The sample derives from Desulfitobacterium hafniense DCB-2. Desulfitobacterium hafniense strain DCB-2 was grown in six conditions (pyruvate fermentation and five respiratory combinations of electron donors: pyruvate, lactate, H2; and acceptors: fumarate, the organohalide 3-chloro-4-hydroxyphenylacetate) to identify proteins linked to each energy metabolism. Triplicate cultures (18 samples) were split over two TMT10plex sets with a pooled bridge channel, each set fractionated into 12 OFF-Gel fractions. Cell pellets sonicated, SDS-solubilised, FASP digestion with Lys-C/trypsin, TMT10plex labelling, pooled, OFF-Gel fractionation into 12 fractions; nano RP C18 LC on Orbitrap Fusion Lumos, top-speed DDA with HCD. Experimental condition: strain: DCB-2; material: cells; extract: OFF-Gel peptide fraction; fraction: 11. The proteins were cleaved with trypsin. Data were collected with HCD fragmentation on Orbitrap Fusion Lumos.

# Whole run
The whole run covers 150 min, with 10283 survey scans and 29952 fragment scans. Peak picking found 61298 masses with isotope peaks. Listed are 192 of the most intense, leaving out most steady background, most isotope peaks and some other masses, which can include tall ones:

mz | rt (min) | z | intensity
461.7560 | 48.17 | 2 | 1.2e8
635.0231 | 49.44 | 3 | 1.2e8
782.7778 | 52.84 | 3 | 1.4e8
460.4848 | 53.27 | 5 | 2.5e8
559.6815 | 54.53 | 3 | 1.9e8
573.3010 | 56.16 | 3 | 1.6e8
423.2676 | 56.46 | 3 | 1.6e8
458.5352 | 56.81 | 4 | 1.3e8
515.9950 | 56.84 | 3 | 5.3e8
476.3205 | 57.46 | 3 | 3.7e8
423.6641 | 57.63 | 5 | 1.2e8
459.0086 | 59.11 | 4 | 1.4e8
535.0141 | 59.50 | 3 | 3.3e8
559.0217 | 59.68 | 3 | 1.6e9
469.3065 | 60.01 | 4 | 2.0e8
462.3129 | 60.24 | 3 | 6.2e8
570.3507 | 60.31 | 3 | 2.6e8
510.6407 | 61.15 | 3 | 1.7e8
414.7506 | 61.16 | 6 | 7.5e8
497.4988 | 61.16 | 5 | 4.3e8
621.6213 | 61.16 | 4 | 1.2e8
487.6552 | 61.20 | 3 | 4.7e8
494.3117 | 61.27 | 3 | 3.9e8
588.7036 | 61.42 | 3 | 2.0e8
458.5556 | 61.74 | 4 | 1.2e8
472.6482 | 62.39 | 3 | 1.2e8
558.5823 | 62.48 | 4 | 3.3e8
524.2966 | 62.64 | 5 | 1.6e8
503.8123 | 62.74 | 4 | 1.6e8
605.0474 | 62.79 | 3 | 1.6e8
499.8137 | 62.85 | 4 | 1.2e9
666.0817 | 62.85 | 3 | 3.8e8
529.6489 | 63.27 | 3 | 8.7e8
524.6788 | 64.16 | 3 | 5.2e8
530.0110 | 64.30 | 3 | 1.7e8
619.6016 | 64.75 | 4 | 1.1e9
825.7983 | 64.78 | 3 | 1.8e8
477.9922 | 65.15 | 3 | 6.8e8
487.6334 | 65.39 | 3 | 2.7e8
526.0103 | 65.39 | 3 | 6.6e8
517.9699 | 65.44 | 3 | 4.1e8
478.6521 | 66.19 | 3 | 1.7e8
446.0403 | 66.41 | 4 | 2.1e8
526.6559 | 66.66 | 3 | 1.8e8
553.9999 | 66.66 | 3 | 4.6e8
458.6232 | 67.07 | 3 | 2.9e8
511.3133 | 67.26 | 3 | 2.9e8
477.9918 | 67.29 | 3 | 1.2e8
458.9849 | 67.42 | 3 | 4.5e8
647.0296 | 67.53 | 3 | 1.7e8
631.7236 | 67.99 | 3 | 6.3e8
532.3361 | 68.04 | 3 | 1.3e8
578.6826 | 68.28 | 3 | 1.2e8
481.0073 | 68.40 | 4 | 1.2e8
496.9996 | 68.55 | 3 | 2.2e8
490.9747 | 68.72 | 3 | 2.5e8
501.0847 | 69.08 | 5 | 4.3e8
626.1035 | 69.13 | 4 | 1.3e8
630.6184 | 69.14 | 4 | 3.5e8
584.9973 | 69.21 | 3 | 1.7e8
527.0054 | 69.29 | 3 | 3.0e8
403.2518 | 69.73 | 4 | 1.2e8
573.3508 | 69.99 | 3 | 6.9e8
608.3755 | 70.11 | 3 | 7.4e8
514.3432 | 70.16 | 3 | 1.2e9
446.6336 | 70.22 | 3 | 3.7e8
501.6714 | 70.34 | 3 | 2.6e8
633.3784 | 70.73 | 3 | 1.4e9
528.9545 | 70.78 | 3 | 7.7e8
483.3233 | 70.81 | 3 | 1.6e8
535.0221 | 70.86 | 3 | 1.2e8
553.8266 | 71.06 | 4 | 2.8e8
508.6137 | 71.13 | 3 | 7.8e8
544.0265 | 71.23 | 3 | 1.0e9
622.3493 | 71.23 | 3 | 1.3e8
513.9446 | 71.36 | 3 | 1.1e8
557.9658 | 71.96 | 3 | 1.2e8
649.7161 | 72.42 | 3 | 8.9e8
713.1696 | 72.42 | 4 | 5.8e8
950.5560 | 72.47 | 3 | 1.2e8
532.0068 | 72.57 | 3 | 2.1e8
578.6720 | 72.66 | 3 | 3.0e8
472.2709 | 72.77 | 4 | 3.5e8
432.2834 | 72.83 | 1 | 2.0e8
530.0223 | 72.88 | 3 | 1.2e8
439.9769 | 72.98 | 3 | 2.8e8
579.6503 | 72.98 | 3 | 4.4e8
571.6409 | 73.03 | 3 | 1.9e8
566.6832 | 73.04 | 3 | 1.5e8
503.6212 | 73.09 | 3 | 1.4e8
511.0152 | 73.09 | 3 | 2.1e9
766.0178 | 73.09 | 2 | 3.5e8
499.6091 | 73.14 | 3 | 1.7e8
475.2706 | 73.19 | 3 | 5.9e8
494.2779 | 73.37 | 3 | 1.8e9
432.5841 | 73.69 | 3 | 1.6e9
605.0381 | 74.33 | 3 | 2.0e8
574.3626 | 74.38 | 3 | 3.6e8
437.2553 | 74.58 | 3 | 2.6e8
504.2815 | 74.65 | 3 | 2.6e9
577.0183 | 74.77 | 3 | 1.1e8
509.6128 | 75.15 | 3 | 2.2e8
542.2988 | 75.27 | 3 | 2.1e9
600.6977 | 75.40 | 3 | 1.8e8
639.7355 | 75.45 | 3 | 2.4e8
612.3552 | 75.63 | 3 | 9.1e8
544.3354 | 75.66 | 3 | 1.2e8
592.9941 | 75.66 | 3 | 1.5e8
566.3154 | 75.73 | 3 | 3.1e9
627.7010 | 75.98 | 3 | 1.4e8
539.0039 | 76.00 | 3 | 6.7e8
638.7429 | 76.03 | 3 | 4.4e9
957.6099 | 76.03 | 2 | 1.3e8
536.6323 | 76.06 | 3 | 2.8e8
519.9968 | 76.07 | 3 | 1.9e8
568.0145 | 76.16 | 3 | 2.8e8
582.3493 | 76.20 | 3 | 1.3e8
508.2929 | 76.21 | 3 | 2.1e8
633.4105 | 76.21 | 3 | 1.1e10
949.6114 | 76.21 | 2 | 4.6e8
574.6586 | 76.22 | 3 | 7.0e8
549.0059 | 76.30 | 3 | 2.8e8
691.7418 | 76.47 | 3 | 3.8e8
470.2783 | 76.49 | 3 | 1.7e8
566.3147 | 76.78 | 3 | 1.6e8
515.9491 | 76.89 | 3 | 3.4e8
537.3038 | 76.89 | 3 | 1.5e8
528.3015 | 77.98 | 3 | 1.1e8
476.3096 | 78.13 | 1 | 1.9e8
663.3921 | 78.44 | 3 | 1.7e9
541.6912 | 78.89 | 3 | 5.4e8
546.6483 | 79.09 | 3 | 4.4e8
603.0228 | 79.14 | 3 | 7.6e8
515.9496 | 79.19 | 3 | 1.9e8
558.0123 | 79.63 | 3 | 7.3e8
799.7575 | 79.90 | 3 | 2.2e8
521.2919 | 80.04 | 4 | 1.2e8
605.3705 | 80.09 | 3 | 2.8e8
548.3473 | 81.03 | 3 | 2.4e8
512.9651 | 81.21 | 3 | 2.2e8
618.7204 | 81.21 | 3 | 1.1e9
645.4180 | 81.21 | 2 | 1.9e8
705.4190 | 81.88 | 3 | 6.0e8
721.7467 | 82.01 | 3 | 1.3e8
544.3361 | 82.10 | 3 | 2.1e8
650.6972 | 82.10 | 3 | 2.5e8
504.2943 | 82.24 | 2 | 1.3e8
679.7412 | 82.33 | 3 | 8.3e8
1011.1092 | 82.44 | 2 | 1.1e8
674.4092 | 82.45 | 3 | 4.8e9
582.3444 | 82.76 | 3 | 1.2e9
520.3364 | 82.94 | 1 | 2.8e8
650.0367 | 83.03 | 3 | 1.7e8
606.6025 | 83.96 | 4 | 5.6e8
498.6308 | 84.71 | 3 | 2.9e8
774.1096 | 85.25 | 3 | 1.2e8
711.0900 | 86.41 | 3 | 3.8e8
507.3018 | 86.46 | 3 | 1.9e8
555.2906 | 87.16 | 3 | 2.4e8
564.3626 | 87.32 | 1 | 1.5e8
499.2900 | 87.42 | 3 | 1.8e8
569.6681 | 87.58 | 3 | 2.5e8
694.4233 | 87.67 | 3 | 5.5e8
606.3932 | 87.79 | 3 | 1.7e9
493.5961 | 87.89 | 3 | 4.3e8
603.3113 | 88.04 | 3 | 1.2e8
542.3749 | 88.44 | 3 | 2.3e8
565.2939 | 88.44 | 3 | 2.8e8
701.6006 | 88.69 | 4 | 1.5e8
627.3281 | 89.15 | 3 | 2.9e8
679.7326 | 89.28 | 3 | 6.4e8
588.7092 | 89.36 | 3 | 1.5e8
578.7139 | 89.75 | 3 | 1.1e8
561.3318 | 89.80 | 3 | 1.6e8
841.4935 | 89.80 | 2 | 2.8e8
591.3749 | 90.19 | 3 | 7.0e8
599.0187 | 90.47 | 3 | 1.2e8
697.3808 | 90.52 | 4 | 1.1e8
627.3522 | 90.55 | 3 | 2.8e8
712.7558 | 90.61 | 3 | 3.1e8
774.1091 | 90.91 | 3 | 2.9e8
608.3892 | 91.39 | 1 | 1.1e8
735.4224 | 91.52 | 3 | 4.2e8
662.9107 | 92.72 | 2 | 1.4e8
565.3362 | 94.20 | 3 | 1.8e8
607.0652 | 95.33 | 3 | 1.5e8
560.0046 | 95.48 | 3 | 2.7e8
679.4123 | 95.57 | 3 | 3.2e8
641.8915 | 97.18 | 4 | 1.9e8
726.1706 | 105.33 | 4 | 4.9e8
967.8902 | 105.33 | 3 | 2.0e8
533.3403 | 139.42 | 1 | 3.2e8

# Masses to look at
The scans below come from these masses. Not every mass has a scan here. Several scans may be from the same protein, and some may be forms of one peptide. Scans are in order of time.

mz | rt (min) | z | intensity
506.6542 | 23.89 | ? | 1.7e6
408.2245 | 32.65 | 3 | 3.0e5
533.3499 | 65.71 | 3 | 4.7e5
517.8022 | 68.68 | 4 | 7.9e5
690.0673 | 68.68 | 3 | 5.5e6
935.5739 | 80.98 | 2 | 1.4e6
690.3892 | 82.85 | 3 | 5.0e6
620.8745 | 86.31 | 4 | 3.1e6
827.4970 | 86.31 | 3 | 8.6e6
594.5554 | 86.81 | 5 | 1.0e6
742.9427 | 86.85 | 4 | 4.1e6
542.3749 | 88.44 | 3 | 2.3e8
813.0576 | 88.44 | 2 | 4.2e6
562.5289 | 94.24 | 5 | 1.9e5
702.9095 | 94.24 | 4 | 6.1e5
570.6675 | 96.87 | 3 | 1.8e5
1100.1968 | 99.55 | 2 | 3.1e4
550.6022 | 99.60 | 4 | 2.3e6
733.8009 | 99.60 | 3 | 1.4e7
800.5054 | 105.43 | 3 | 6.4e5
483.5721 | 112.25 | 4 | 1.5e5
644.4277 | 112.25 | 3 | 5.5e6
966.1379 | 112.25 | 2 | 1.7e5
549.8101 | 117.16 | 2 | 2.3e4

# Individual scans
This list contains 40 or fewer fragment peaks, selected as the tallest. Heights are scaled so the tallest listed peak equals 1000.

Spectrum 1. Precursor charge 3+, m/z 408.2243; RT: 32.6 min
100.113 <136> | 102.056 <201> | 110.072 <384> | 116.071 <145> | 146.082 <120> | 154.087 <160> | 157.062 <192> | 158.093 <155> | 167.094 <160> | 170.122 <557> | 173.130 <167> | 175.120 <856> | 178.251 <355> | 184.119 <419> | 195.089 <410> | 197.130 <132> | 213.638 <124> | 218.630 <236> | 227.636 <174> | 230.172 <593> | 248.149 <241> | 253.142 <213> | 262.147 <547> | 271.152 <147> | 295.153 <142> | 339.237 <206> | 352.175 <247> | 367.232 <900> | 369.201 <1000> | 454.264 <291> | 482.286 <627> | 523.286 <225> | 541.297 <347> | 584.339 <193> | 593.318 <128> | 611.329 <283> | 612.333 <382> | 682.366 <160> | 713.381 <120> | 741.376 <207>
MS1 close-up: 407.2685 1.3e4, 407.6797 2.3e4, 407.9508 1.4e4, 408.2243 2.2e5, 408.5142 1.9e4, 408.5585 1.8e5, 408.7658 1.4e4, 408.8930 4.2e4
Top hit: (+229.16)-HSSAEIGHR
Confidence: 99%
Fragment matches: 102.056 is E immonium | 110.072 is H immonium | 158.093 is y1-NH3 | 167.094 is internal-GH-CO | 175.120 is y1 | 184.119 is b1++ | 195.089 is internal-GH | 218.630 is b2-H2O++ | 227.636 is b2++ | 230.172 is intact tag | 262.147 is b3-H2O++ | 271.152 is b3++ | 295.153 is y2-NH3 | 339.237 is a1 | 352.175 is y3-NH3 | 367.232 is b1 | 369.201 is y3 | 454.264 is b2 | 482.286 is y4 | 523.286 is b3-H2O | 541.297 is b3 | 584.339 is a4 | 593.318 is y5-H2O | 611.329 is y5 | 612.333 is b4 | 682.366 is y6 | 713.381 is a5 | 741.376 is b5

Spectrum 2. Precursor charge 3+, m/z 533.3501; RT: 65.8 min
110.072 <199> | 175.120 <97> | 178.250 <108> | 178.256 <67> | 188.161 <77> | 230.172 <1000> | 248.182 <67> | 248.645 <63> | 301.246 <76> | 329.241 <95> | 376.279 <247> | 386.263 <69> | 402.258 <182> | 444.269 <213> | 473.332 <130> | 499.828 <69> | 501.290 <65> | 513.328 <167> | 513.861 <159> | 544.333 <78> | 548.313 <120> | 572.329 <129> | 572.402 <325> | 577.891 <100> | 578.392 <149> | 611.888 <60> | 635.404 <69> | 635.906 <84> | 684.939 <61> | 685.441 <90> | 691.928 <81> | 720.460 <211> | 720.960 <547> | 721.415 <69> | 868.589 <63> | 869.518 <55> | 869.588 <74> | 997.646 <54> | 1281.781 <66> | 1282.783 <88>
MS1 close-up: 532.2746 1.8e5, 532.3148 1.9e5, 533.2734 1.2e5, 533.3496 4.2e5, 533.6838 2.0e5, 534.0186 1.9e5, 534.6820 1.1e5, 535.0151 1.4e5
Top hit: (+229.16)-VDGAPK(+229.16)PVK(+229.16)
Confidence: 98%
Fragment matches: 230.172 is intact tag | 301.246 is a1 | 329.241 is b1 | 376.279 is y1 | 444.269 is b2 | 501.290 is b3 | 513.861 is y5++ | 544.333 is a4 | 572.329 is b4 | 572.402 is y3 | 577.891 is y7++ | 611.888 is b8++ | 635.404 is y8++ | 635.906 is y8++ M+1

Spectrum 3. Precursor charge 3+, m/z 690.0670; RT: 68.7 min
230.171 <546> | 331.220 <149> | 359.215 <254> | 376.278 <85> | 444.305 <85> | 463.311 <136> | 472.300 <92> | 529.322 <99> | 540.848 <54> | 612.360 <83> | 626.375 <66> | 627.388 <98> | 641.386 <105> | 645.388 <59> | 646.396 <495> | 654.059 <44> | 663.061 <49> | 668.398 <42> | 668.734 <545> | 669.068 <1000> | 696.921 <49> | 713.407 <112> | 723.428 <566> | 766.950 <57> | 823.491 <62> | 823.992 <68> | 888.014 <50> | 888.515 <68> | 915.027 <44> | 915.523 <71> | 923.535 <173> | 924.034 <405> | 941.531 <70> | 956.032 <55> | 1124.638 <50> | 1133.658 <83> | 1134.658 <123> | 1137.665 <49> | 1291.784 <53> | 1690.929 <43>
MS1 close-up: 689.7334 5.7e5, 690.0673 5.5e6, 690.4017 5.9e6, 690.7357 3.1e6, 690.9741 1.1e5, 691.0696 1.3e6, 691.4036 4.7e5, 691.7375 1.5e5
Top hit: (+229.16)-ELGM(+15.99)TPNK(+229.16)PYSK(+229.16)
Confidence: 99%
Fragment matches: 230.171 is intact tag | 331.220 is a1 | 359.215 is b1 | 376.278 is y1 | 444.305 is a2 | 463.311 is y2 | 472.300 is b2 | 529.322 is b3 | 540.848 is y5++ | 612.360 is b4-CH4SO | 626.375 is y3 | 646.396 is y7++ | 668.734 is precursor-CH4SO+++ | 669.068 is precursor-CH4SO+++ M+1 | 696.921 is y8++ | 713.407 is b5-CH4SO | 723.428 is y4 | 1291.784 is y7

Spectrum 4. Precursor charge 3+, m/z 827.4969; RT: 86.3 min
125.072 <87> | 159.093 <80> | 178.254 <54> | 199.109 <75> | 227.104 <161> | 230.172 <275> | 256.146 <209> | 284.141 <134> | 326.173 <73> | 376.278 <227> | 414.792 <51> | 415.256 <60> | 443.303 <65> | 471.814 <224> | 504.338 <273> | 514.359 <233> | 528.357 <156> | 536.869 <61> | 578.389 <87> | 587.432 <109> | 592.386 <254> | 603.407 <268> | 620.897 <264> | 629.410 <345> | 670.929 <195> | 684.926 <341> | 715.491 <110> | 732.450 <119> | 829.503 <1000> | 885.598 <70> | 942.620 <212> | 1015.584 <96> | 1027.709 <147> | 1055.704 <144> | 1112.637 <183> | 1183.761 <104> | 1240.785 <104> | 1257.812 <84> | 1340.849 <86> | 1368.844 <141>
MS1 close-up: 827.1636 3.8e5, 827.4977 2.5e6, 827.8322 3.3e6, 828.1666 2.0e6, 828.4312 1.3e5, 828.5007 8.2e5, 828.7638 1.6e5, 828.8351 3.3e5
Top hit: (+229.16)-K(+229.16)QLGGIQGQPWPEVQK(+229.16)
Confidence: 99%
Fragment matches: 159.093 is W immonium | 199.109 is internal-PE-CO | 227.104 is internal-PE | 230.172 is intact tag | 256.146 is internal-PW-CO | 284.141 is internal-PW | 326.173 is internal-PEV | 376.278 is y1 | 414.792 is b3++ | 415.256 is y5++ | 443.303 is b4++ | 471.814 is b5++ | 504.338 is y2 | 528.357 is b6++ | 587.432 is b1 | 592.386 is b7++ | 603.407 is y3 | 620.897 is b8++ | 684.926 is b9++ | 715.491 is b2 | 732.450 is y4 | 829.503 is y5 | 885.598 is b4 | 942.620 is b5 | 1015.584 is y6 | 1027.709 is a6 | 1055.704 is b6 | 1112.637 is y7 | 1183.761 is b7 | 1240.785 is b8 | 1340.849 is a9 | 1368.844 is b9

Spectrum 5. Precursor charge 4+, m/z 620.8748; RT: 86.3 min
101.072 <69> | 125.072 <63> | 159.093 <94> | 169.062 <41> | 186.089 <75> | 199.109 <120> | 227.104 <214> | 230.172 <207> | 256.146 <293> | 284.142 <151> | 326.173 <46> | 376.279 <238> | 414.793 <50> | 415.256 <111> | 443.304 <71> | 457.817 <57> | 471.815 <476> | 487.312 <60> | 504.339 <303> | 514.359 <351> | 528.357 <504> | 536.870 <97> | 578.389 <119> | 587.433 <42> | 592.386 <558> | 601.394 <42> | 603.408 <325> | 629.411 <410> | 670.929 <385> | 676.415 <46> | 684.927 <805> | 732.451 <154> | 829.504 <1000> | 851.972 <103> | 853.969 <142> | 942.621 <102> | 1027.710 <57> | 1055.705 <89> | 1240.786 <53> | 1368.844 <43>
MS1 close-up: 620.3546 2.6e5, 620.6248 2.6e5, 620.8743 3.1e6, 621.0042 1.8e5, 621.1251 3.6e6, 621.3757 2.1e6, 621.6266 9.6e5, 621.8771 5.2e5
Same neutral mass as scan 4, at another charge and at about the same time. Recurring here: that scan's b9, b9++, y1, y2, y3, y4, y5 and y5++.
Top hit: (+229.16)-K(+229.16)QLGGIQGQPWPEVQK(+229.16)
Confidence: 99%
Fragment matches: 101.072 is Q immonium | 159.093 is W immonium | 186.089 is internal-QG | 199.109 is internal-PE-CO | 227.104 is internal-PE | 230.172 is intact tag | 256.146 is internal-PW-CO | 284.142 is internal-PW | 326.173 is internal-PEV | 376.279 is y1 | 414.793 is b3++ | 415.256 is y5++ | 443.304 is b4++ | 471.815 is b5++ | 487.312 is y2-NH3 | 504.339 is y2 | 528.357 is b6++ | 587.433 is b1 | 592.386 is b7++ | 603.408 is y3 | 676.415 is b9-NH3++ | 684.927 is b9++ | 732.451 is y4 | 829.504 is y5 | 942.621 is b5 | 1027.710 is a6 | 1055.705 is b6 | 1240.786 is b8 | 1368.844 is b9

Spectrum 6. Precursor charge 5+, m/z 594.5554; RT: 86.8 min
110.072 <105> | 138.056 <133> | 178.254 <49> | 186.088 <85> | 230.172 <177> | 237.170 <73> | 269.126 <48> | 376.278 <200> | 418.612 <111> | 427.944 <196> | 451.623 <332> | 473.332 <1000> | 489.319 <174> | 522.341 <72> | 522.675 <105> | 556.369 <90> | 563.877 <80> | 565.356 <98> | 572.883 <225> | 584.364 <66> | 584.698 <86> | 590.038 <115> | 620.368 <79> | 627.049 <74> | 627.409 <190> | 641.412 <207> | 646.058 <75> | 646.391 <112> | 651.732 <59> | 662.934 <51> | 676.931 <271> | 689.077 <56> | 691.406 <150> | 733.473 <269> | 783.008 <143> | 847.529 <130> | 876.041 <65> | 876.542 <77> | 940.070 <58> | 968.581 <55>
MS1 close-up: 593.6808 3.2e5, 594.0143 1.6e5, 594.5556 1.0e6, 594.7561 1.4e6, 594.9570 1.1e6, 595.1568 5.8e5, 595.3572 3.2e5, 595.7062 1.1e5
Top hit: (+229.16)-LFVK(+229.16)PTHALVEGQGQTIAM(+15.99)PK(+229.16)
Confidence: 98%
Fragment matches: 110.072 is H immonium | 186.088 is internal-GQ | 230.172 is intact tag | 237.170 is y2++ | 376.278 is y1 | 427.944 is b7+++ | 451.623 is b8+++ | 473.332 is y2 | 489.319 is b9+++ | 522.341 is b10+++ | 522.675 is b10+++ M+1 | 556.369 is y3-CH4SO | 563.877 is b6-H2O++ | 565.356 is b11+++ | 572.883 is b6++ | 584.364 is b12+++ | 584.698 is b12+++ M+1 | 620.368 is y3 | 627.049 is b13+++ | 627.409 is y4-CH4SO | 641.412 is b7++ | 646.058 is b14+++ | 646.391 is b14+++ M+1 | 676.931 is b8++ | 691.406 is y4 | 733.473 is b9++ | 783.008 is b10++ | 847.529 is b11++ | 876.041 is b12++ | 876.542 is b12++ M+1 | 940.070 is b13++ | 968.581 is b14++

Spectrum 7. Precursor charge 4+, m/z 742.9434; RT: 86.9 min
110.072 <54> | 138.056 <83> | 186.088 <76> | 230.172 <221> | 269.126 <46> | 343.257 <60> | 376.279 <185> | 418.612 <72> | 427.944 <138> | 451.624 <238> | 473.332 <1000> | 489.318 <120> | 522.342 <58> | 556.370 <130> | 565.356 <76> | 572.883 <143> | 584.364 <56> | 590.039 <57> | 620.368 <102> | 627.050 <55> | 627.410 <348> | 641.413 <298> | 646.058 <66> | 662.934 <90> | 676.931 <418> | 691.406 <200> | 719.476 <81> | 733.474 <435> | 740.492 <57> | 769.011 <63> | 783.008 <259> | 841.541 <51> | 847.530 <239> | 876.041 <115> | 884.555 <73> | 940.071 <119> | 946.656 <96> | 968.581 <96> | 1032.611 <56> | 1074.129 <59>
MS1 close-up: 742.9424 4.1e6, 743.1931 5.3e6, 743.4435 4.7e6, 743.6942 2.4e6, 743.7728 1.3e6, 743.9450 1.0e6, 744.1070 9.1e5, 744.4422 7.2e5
The same neutral mass as scan 6, at another charge and at about the same time. The peaks in common include scan 6's b13++, b13+++, b14++, b14+++, y1, y2, y3 and y4.
Top hit: (+229.16)-LFVK(+229.16)PTHALVEGQGQTIAM(+15.99)PK(+229.16)
Confidence: 98%
Fragment matches: 110.072 is H immonium | 186.088 is internal-GQ | 230.172 is intact tag | 343.257 is b1 | 376.279 is y1 | 427.944 is b7+++ | 451.624 is b8+++ | 473.332 is y2 | 489.318 is b9+++ | 522.342 is b10+++ | 556.370 is y3-CH4SO | 565.356 is b11+++ | 572.883 is b6++ | 584.364 is b12+++ | 620.368 is y3 | 627.050 is b13+++ | 627.410 is y4-CH4SO | 641.413 is b7++ | 646.058 is b14+++ | 676.931 is b8++ | 691.406 is y4 | 733.474 is b9++ | 740.492 is y5-CH4SO | 783.008 is b10++ | 841.541 is y6-CH4SO | 847.530 is b11++ | 876.041 is b12++ | 940.071 is b13++ | 946.656 is b4 | 968.581 is b14++ | 1032.611 is b15++ | 1074.129 is b16-H2O++

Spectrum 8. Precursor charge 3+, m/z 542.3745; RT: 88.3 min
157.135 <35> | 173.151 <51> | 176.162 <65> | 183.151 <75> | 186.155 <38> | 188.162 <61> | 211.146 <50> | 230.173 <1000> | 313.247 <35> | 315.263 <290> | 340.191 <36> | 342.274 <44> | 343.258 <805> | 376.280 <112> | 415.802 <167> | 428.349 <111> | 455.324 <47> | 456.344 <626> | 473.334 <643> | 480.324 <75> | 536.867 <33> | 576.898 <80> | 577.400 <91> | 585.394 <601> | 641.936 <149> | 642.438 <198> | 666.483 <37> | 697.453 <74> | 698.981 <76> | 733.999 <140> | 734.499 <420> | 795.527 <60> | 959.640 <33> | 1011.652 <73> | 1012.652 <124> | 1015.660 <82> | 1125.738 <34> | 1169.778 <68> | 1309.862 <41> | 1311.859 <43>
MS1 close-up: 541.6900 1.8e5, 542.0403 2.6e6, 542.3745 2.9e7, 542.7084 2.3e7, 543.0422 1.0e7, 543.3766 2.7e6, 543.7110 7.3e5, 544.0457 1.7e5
Top hit: (+229.16)-LLPIEK(+229.16)PK(+229.16)
Confidence: 99%
Fragment matches: 183.151 is internal-LP-CO | 211.146 is internal-LP | 230.173 is intact tag | 315.263 is a1 | 340.191 is internal-PIE | 343.258 is b1 | 376.280 is y1 | 415.802 is y3++ | 428.349 is a2 | 455.324 is y2-H2O | 456.344 is b2 | 473.334 is y2 | 480.324 is y4++ | 536.867 is y5++ | 576.898 is b6++ | 577.400 is b6++ M+1 | 585.394 is y6++ | 641.936 is y7++ | 642.438 is y7++ M+1 | 666.483 is b4 | 697.453 is internal-PIEK(+229.16) | 795.527 is b5 | 959.640 is y4 | 1169.778 is y6

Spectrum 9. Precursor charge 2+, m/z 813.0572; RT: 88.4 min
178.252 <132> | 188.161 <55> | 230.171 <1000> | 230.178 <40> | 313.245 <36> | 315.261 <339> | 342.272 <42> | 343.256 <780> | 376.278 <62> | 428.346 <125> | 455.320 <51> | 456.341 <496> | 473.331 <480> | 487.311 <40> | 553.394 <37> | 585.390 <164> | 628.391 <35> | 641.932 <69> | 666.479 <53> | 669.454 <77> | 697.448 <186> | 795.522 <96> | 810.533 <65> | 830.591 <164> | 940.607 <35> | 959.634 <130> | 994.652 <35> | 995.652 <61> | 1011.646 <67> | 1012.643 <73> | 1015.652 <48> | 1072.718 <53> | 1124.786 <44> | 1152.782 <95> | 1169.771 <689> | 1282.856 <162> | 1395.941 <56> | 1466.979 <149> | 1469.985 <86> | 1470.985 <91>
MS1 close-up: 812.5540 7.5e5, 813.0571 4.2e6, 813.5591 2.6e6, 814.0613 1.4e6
The same neutral mass as scan 8, in a different charge state and at about the same time. Shared peaks include that scan's b4, b5, y1, y2, y4, y6, y6++ and y7++.
Top hit: (+229.16)-LLPIEK(+229.16)PK(+229.16)
Confidence: 99%
Fragment matches: 230.171 is intact tag | 315.261 is a1 | 343.256 is b1 | 376.278 is y1 | 428.346 is a2 | 455.320 is y2-H2O | 456.341 is b2 | 473.331 is y2 | 487.311 is internal-EK(+229.16) | 553.394 is b3 | 585.390 is y6++ | 641.932 is y7++ | 666.479 is b4 | 697.448 is internal-PIEK(+229.16) | 795.522 is b5 | 830.591 is y3 | 959.634 is y4 | 1072.718 is y5 | 1124.786 is a6 | 1152.782 is b6 | 1169.771 is y6 | 1282.856 is y7

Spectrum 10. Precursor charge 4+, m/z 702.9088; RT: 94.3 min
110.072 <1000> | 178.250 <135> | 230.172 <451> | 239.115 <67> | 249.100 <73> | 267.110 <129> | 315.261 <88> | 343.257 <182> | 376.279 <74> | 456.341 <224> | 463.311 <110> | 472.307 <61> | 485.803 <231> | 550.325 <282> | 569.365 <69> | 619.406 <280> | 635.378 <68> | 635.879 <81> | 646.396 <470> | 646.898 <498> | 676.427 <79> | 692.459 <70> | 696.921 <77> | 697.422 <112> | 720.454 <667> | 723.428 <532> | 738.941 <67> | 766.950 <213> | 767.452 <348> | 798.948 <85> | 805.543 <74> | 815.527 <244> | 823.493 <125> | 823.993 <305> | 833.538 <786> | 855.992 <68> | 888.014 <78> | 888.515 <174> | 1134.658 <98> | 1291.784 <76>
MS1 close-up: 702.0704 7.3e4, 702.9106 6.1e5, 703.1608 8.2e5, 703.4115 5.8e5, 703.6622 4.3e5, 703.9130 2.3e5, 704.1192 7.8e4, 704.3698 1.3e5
Against scan 3, the neutral mass is about 740.43 Da heavier. The peaks in common include that scan's y1, y2, y4, y7, y7++ and y8++.
Top hit: (+229.16)-IIYTLHELGM(+15.99)TPNK(+229.16)PYSK(+229.16)
Confidence: 99%
Fragment matches: 110.072 is H immonium | 230.172 is intact tag | 239.115 is internal-HE-CO | 249.100 is internal-HE-H2O | 267.110 is internal-HE | 315.261 is a1 | 343.257 is b1 | 376.279 is y1 | 456.341 is b2 | 463.311 is y2 | 485.803 is b6++ | 550.325 is b7++ | 569.365 is internal-PNK(+229.16) | 619.406 is b3 | 635.378 is b9++ | 635.879 is b9++ M+1 | 646.396 is y7++ | 646.898 is y7++ M+1 | 692.459 is a4 | 696.921 is y8++ | 697.422 is y8++ M+1 | 720.454 is b4 | 723.428 is y4 | 766.950 is y10-CH4SO++ | 767.452 is y10-CH4SO++ M+1 | 798.948 is y10++ | 805.543 is a5 | 815.527 is b5-H2O | 833.538 is b5 | 1291.784 is y7

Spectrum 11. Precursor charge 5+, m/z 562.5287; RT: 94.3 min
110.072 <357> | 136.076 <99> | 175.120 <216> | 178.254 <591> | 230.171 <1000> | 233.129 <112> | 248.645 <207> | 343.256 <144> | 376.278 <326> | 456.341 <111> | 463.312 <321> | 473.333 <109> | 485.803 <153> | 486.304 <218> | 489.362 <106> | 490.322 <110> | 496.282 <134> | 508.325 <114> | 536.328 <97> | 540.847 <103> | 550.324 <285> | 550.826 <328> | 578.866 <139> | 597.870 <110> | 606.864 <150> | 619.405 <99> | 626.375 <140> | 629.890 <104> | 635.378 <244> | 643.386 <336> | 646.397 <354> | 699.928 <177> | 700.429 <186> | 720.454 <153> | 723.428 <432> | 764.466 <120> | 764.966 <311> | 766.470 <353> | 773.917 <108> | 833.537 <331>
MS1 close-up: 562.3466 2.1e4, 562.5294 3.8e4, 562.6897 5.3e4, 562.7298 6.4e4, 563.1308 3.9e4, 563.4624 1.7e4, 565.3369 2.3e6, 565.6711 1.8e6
The same neutral mass as scan 10, in a different charge state and at about the same time. Shared peaks include that scan's b5, b6++, b7++, b9++, y1, y2, y4 and y7++.
Top hit: (+229.16)-IIYTLHELGM(+15.99)TPNK(+229.16)PYSK(+229.16)
Confidence: 99%
Fragment matches: 110.072 is H immonium | 136.076 is Y immonium | 230.171 is intact tag | 343.256 is b1 | 376.278 is y1 | 456.341 is b2 | 463.312 is y2 | 485.803 is b6++ | 540.847 is y5++ | 550.324 is b7++ | 550.826 is b7++ M+1 | 597.870 is y6++ | 606.864 is b8++ | 619.405 is b3 | 626.375 is y3 | 635.378 is b9++ | 646.397 is y7++ | 720.454 is b4 | 723.428 is y4 | 833.537 is b5

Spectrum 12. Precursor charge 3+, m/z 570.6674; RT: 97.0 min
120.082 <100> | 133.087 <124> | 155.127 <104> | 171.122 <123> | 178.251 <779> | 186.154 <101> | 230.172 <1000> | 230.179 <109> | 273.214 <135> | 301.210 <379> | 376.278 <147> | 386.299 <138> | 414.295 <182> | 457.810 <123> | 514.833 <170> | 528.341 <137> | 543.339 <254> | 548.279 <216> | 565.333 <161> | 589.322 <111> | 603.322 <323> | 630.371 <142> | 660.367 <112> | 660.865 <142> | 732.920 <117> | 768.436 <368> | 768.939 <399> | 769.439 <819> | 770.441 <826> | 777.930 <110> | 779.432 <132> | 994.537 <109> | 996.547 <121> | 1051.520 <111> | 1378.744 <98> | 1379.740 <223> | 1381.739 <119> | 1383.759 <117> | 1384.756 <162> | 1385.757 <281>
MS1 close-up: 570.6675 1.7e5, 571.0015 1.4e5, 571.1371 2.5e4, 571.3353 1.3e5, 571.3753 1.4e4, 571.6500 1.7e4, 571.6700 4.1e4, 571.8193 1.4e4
Top hit: no peptide assigned

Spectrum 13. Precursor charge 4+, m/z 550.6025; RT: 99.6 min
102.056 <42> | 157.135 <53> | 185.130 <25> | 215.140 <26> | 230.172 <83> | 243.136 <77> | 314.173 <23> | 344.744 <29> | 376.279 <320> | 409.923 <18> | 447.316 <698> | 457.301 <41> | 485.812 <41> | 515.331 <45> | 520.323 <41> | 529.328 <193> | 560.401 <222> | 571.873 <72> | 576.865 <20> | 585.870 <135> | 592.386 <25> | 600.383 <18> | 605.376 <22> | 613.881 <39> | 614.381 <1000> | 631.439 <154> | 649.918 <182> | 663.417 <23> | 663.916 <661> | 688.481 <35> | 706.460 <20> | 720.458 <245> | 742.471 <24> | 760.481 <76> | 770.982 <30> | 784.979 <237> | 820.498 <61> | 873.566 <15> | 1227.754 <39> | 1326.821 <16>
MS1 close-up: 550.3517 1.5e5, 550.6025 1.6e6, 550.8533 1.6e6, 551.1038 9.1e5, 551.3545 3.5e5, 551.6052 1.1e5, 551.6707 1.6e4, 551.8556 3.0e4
Top hit: (+229.16)-TK(+229.16)PQGSLGVLEALAK(+229.16)
Confidence: 99%
Fragment matches: 102.056 is E immonium | 157.135 is internal-AL-CO | 185.130 is internal-AL | 215.140 is internal-LE-CO | 230.172 is intact tag | 243.136 is internal-LE | 314.173 is internal-LEA | 344.744 is b2++ | 376.279 is y1 | 447.316 is y2 | 457.301 is b4++ | 485.812 is b5++ | 515.331 is y8++ | 520.323 is b6-H2O++ | 529.328 is b6++ | 560.401 is y3 | 571.873 is y9++ | 576.865 is b7-H2O++ | 585.870 is b7++ | 605.376 is b8-H2O++ | 614.381 is b8++ | 631.439 is y4 | 663.916 is b9++ | 688.481 is b2 | 720.458 is b10++ | 742.471 is y5-H2O | 760.481 is y5 | 784.979 is b11++ | 820.498 is b12++ | 873.566 is y6 | 1227.754 is b8 | 1326.821 is b9

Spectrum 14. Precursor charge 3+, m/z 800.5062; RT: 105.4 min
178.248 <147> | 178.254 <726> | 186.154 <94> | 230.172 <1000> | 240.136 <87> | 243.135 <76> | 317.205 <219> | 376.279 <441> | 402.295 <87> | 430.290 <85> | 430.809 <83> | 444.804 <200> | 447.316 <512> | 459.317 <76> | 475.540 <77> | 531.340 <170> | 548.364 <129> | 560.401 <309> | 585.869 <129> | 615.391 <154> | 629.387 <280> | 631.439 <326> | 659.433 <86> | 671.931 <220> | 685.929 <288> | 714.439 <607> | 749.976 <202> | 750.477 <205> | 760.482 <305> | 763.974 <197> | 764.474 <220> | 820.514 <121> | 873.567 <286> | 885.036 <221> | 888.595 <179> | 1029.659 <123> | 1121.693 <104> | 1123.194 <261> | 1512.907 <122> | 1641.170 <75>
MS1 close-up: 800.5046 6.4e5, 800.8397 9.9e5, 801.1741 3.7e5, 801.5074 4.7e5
Against scan 13, the neutral mass is about 200.12 Da heavier. The peaks in common include scan 13's y1, y2, y3, y4, y5 and y6. Moved by the same mass, divided by the ion's charge: that scan's b2 to 888.595 (b4 here), b2++ to 444.804 (b4++ here), b5++ to 585.869 (b7++ here), b6++ to 629.387 (b8++ here), b7++ to 685.929 (b9++ here).
Top hit: (+229.16)-SLTK(+229.16)PQGSLGVLEALAK(+229.16)
Confidence: 99%
Fragment matches: 230.172 is intact tag | 243.135 is internal-LE | 317.205 is b1 | 376.279 is y1 | 402.295 is a2 | 430.290 is b2 | 444.804 is b4++ | 447.316 is y2 | 459.317 is internal-TK(+229.16) | 531.340 is b3 | 560.401 is y3 | 585.869 is b7++ | 615.391 is y10++ | 629.387 is b8++ | 631.439 is y4 | 685.929 is b9++ | 714.439 is b10++ | 760.482 is y5 | 763.974 is b11++ | 764.474 is b11++ M+1 | 820.514 is b12++ | 873.567 is y6 | 885.036 is b13++ | 888.595 is b4 | 1029.659 is y8

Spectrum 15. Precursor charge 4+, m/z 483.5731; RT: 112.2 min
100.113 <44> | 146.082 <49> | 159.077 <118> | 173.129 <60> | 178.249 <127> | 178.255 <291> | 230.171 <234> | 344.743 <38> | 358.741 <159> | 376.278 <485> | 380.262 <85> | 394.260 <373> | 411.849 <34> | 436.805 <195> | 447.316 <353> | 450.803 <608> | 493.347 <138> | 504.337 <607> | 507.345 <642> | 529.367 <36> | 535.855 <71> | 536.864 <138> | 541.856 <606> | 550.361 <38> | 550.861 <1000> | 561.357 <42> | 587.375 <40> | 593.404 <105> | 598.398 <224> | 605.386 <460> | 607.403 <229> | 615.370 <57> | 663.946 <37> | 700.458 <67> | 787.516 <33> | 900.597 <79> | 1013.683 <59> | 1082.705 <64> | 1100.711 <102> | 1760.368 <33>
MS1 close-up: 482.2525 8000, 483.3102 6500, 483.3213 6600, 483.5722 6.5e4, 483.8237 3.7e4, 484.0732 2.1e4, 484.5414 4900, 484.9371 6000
Top hit: (+229.16)-K(+229.16)EALLSLLTGAK(+229.16)
Confidence: 99%
Fragment matches: 159.077 is internal-TG | 230.171 is intact tag | 358.741 is b2++ | 376.278 is y1 | 394.260 is b3++ | 447.316 is y2 | 450.803 is b4++ | 504.337 is y3 | 507.345 is b5++ | 541.856 is b6-H2O++ | 550.861 is b6++ | 587.375 is y4-H2O | 598.398 is b7-H2O++ | 605.386 is y4 | 607.403 is b7++ | 663.946 is b8++ | 700.458 is y5-H2O | 787.516 is b3 | 900.597 is b4 | 1013.683 is b5 | 1082.705 is b6-H2O | 1100.711 is b6

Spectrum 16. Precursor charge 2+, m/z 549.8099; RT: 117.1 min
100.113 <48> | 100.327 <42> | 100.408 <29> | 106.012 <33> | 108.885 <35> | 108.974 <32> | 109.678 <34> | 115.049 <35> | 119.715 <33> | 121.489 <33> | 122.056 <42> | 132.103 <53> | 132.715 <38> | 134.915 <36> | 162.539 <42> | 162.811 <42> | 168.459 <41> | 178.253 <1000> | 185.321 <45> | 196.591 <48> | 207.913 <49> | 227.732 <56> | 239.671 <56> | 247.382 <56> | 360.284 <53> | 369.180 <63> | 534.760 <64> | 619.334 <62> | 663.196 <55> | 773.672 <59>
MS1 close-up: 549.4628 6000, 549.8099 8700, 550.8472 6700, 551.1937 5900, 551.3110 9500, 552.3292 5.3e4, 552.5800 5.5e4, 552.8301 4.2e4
Top hit: unidentified

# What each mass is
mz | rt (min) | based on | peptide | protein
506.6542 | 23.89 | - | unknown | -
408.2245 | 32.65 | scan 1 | (+229.16)-HSSAEIGHR | cobT
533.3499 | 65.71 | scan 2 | (+229.16)-VDGAPK(+229.16)PVK(+229.16) | rplL
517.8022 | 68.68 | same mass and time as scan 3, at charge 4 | (+229.16)-ELGM(+15.99)TPNK(+229.16)PYSK(+229.16) | gyrA
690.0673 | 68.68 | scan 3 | (+229.16)-ELGM(+15.99)TPNK(+229.16)PYSK(+229.16) | gyrA
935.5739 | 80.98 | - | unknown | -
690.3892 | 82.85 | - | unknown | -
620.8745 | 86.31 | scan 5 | (+229.16)-K(+229.16)QLGGIQGQPWPEVQK(+229.16) | cobT
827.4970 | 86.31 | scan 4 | (+229.16)-K(+229.16)QLGGIQGQPWPEVQK(+229.16) | cobT
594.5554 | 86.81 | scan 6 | (+229.16)-LFVK(+229.16)PTHALVEGQGQTIAM(+15.99)PK(+229.16) | Fumarylacetoacetate (FAA) hydrolase (B8FRA4)
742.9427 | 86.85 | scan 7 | (+229.16)-LFVK(+229.16)PTHALVEGQGQTIAM(+15.99)PK(+229.16) | Fumarylacetoacetate (FAA) hydrolase (B8FRA4)
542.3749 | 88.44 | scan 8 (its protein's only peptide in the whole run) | (+229.16)-LLPIEK(+229.16)PK(+229.16) | atpG (rests on one peptide)
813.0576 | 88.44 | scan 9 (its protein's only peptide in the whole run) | (+229.16)-LLPIEK(+229.16)PK(+229.16) | atpG (rests on one peptide)
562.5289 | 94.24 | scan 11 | (+229.16)-IIYTLHELGM(+15.99)TPNK(+229.16)PYSK(+229.16) | gyrA
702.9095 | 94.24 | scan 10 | (+229.16)-IIYTLHELGM(+15.99)TPNK(+229.16)PYSK(+229.16) | gyrA
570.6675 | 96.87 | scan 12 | unknown | -
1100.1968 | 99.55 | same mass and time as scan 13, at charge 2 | (+229.16)-TK(+229.16)PQGSLGVLEALAK(+229.16) | cobT
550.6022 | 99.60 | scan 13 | (+229.16)-TK(+229.16)PQGSLGVLEALAK(+229.16) | cobT
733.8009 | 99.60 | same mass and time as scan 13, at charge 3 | (+229.16)-TK(+229.16)PQGSLGVLEALAK(+229.16) | cobT
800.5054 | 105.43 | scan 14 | (+229.16)-SLTK(+229.16)PQGSLGVLEALAK(+229.16) | cobT
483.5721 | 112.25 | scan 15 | (+229.16)-K(+229.16)EALLSLLTGAK(+229.16) | cobT
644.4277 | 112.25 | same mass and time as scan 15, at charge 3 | (+229.16)-K(+229.16)EALLSLLTGAK(+229.16) | cobT
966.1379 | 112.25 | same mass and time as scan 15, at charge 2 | (+229.16)-K(+229.16)EALLSLLTGAK(+229.16) | cobT
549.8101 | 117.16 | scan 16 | unknown | -

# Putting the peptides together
- Scans 1, 4, 5, 13, 14 and 15: 5 peptides of Nicotinate-nucleotide--dimethylbenzimidazole phosphoribosyltransferase (cobT, B8G2F3). These scans cover residues 46-77, 164-175 and 307-315 of its 368 residues.
- Scans 3, 10 and 11: 2 peptides of DNA gyrase subunit A (gyrA, B8FXX1). These scans cover residues 50-67 of its 828 residues.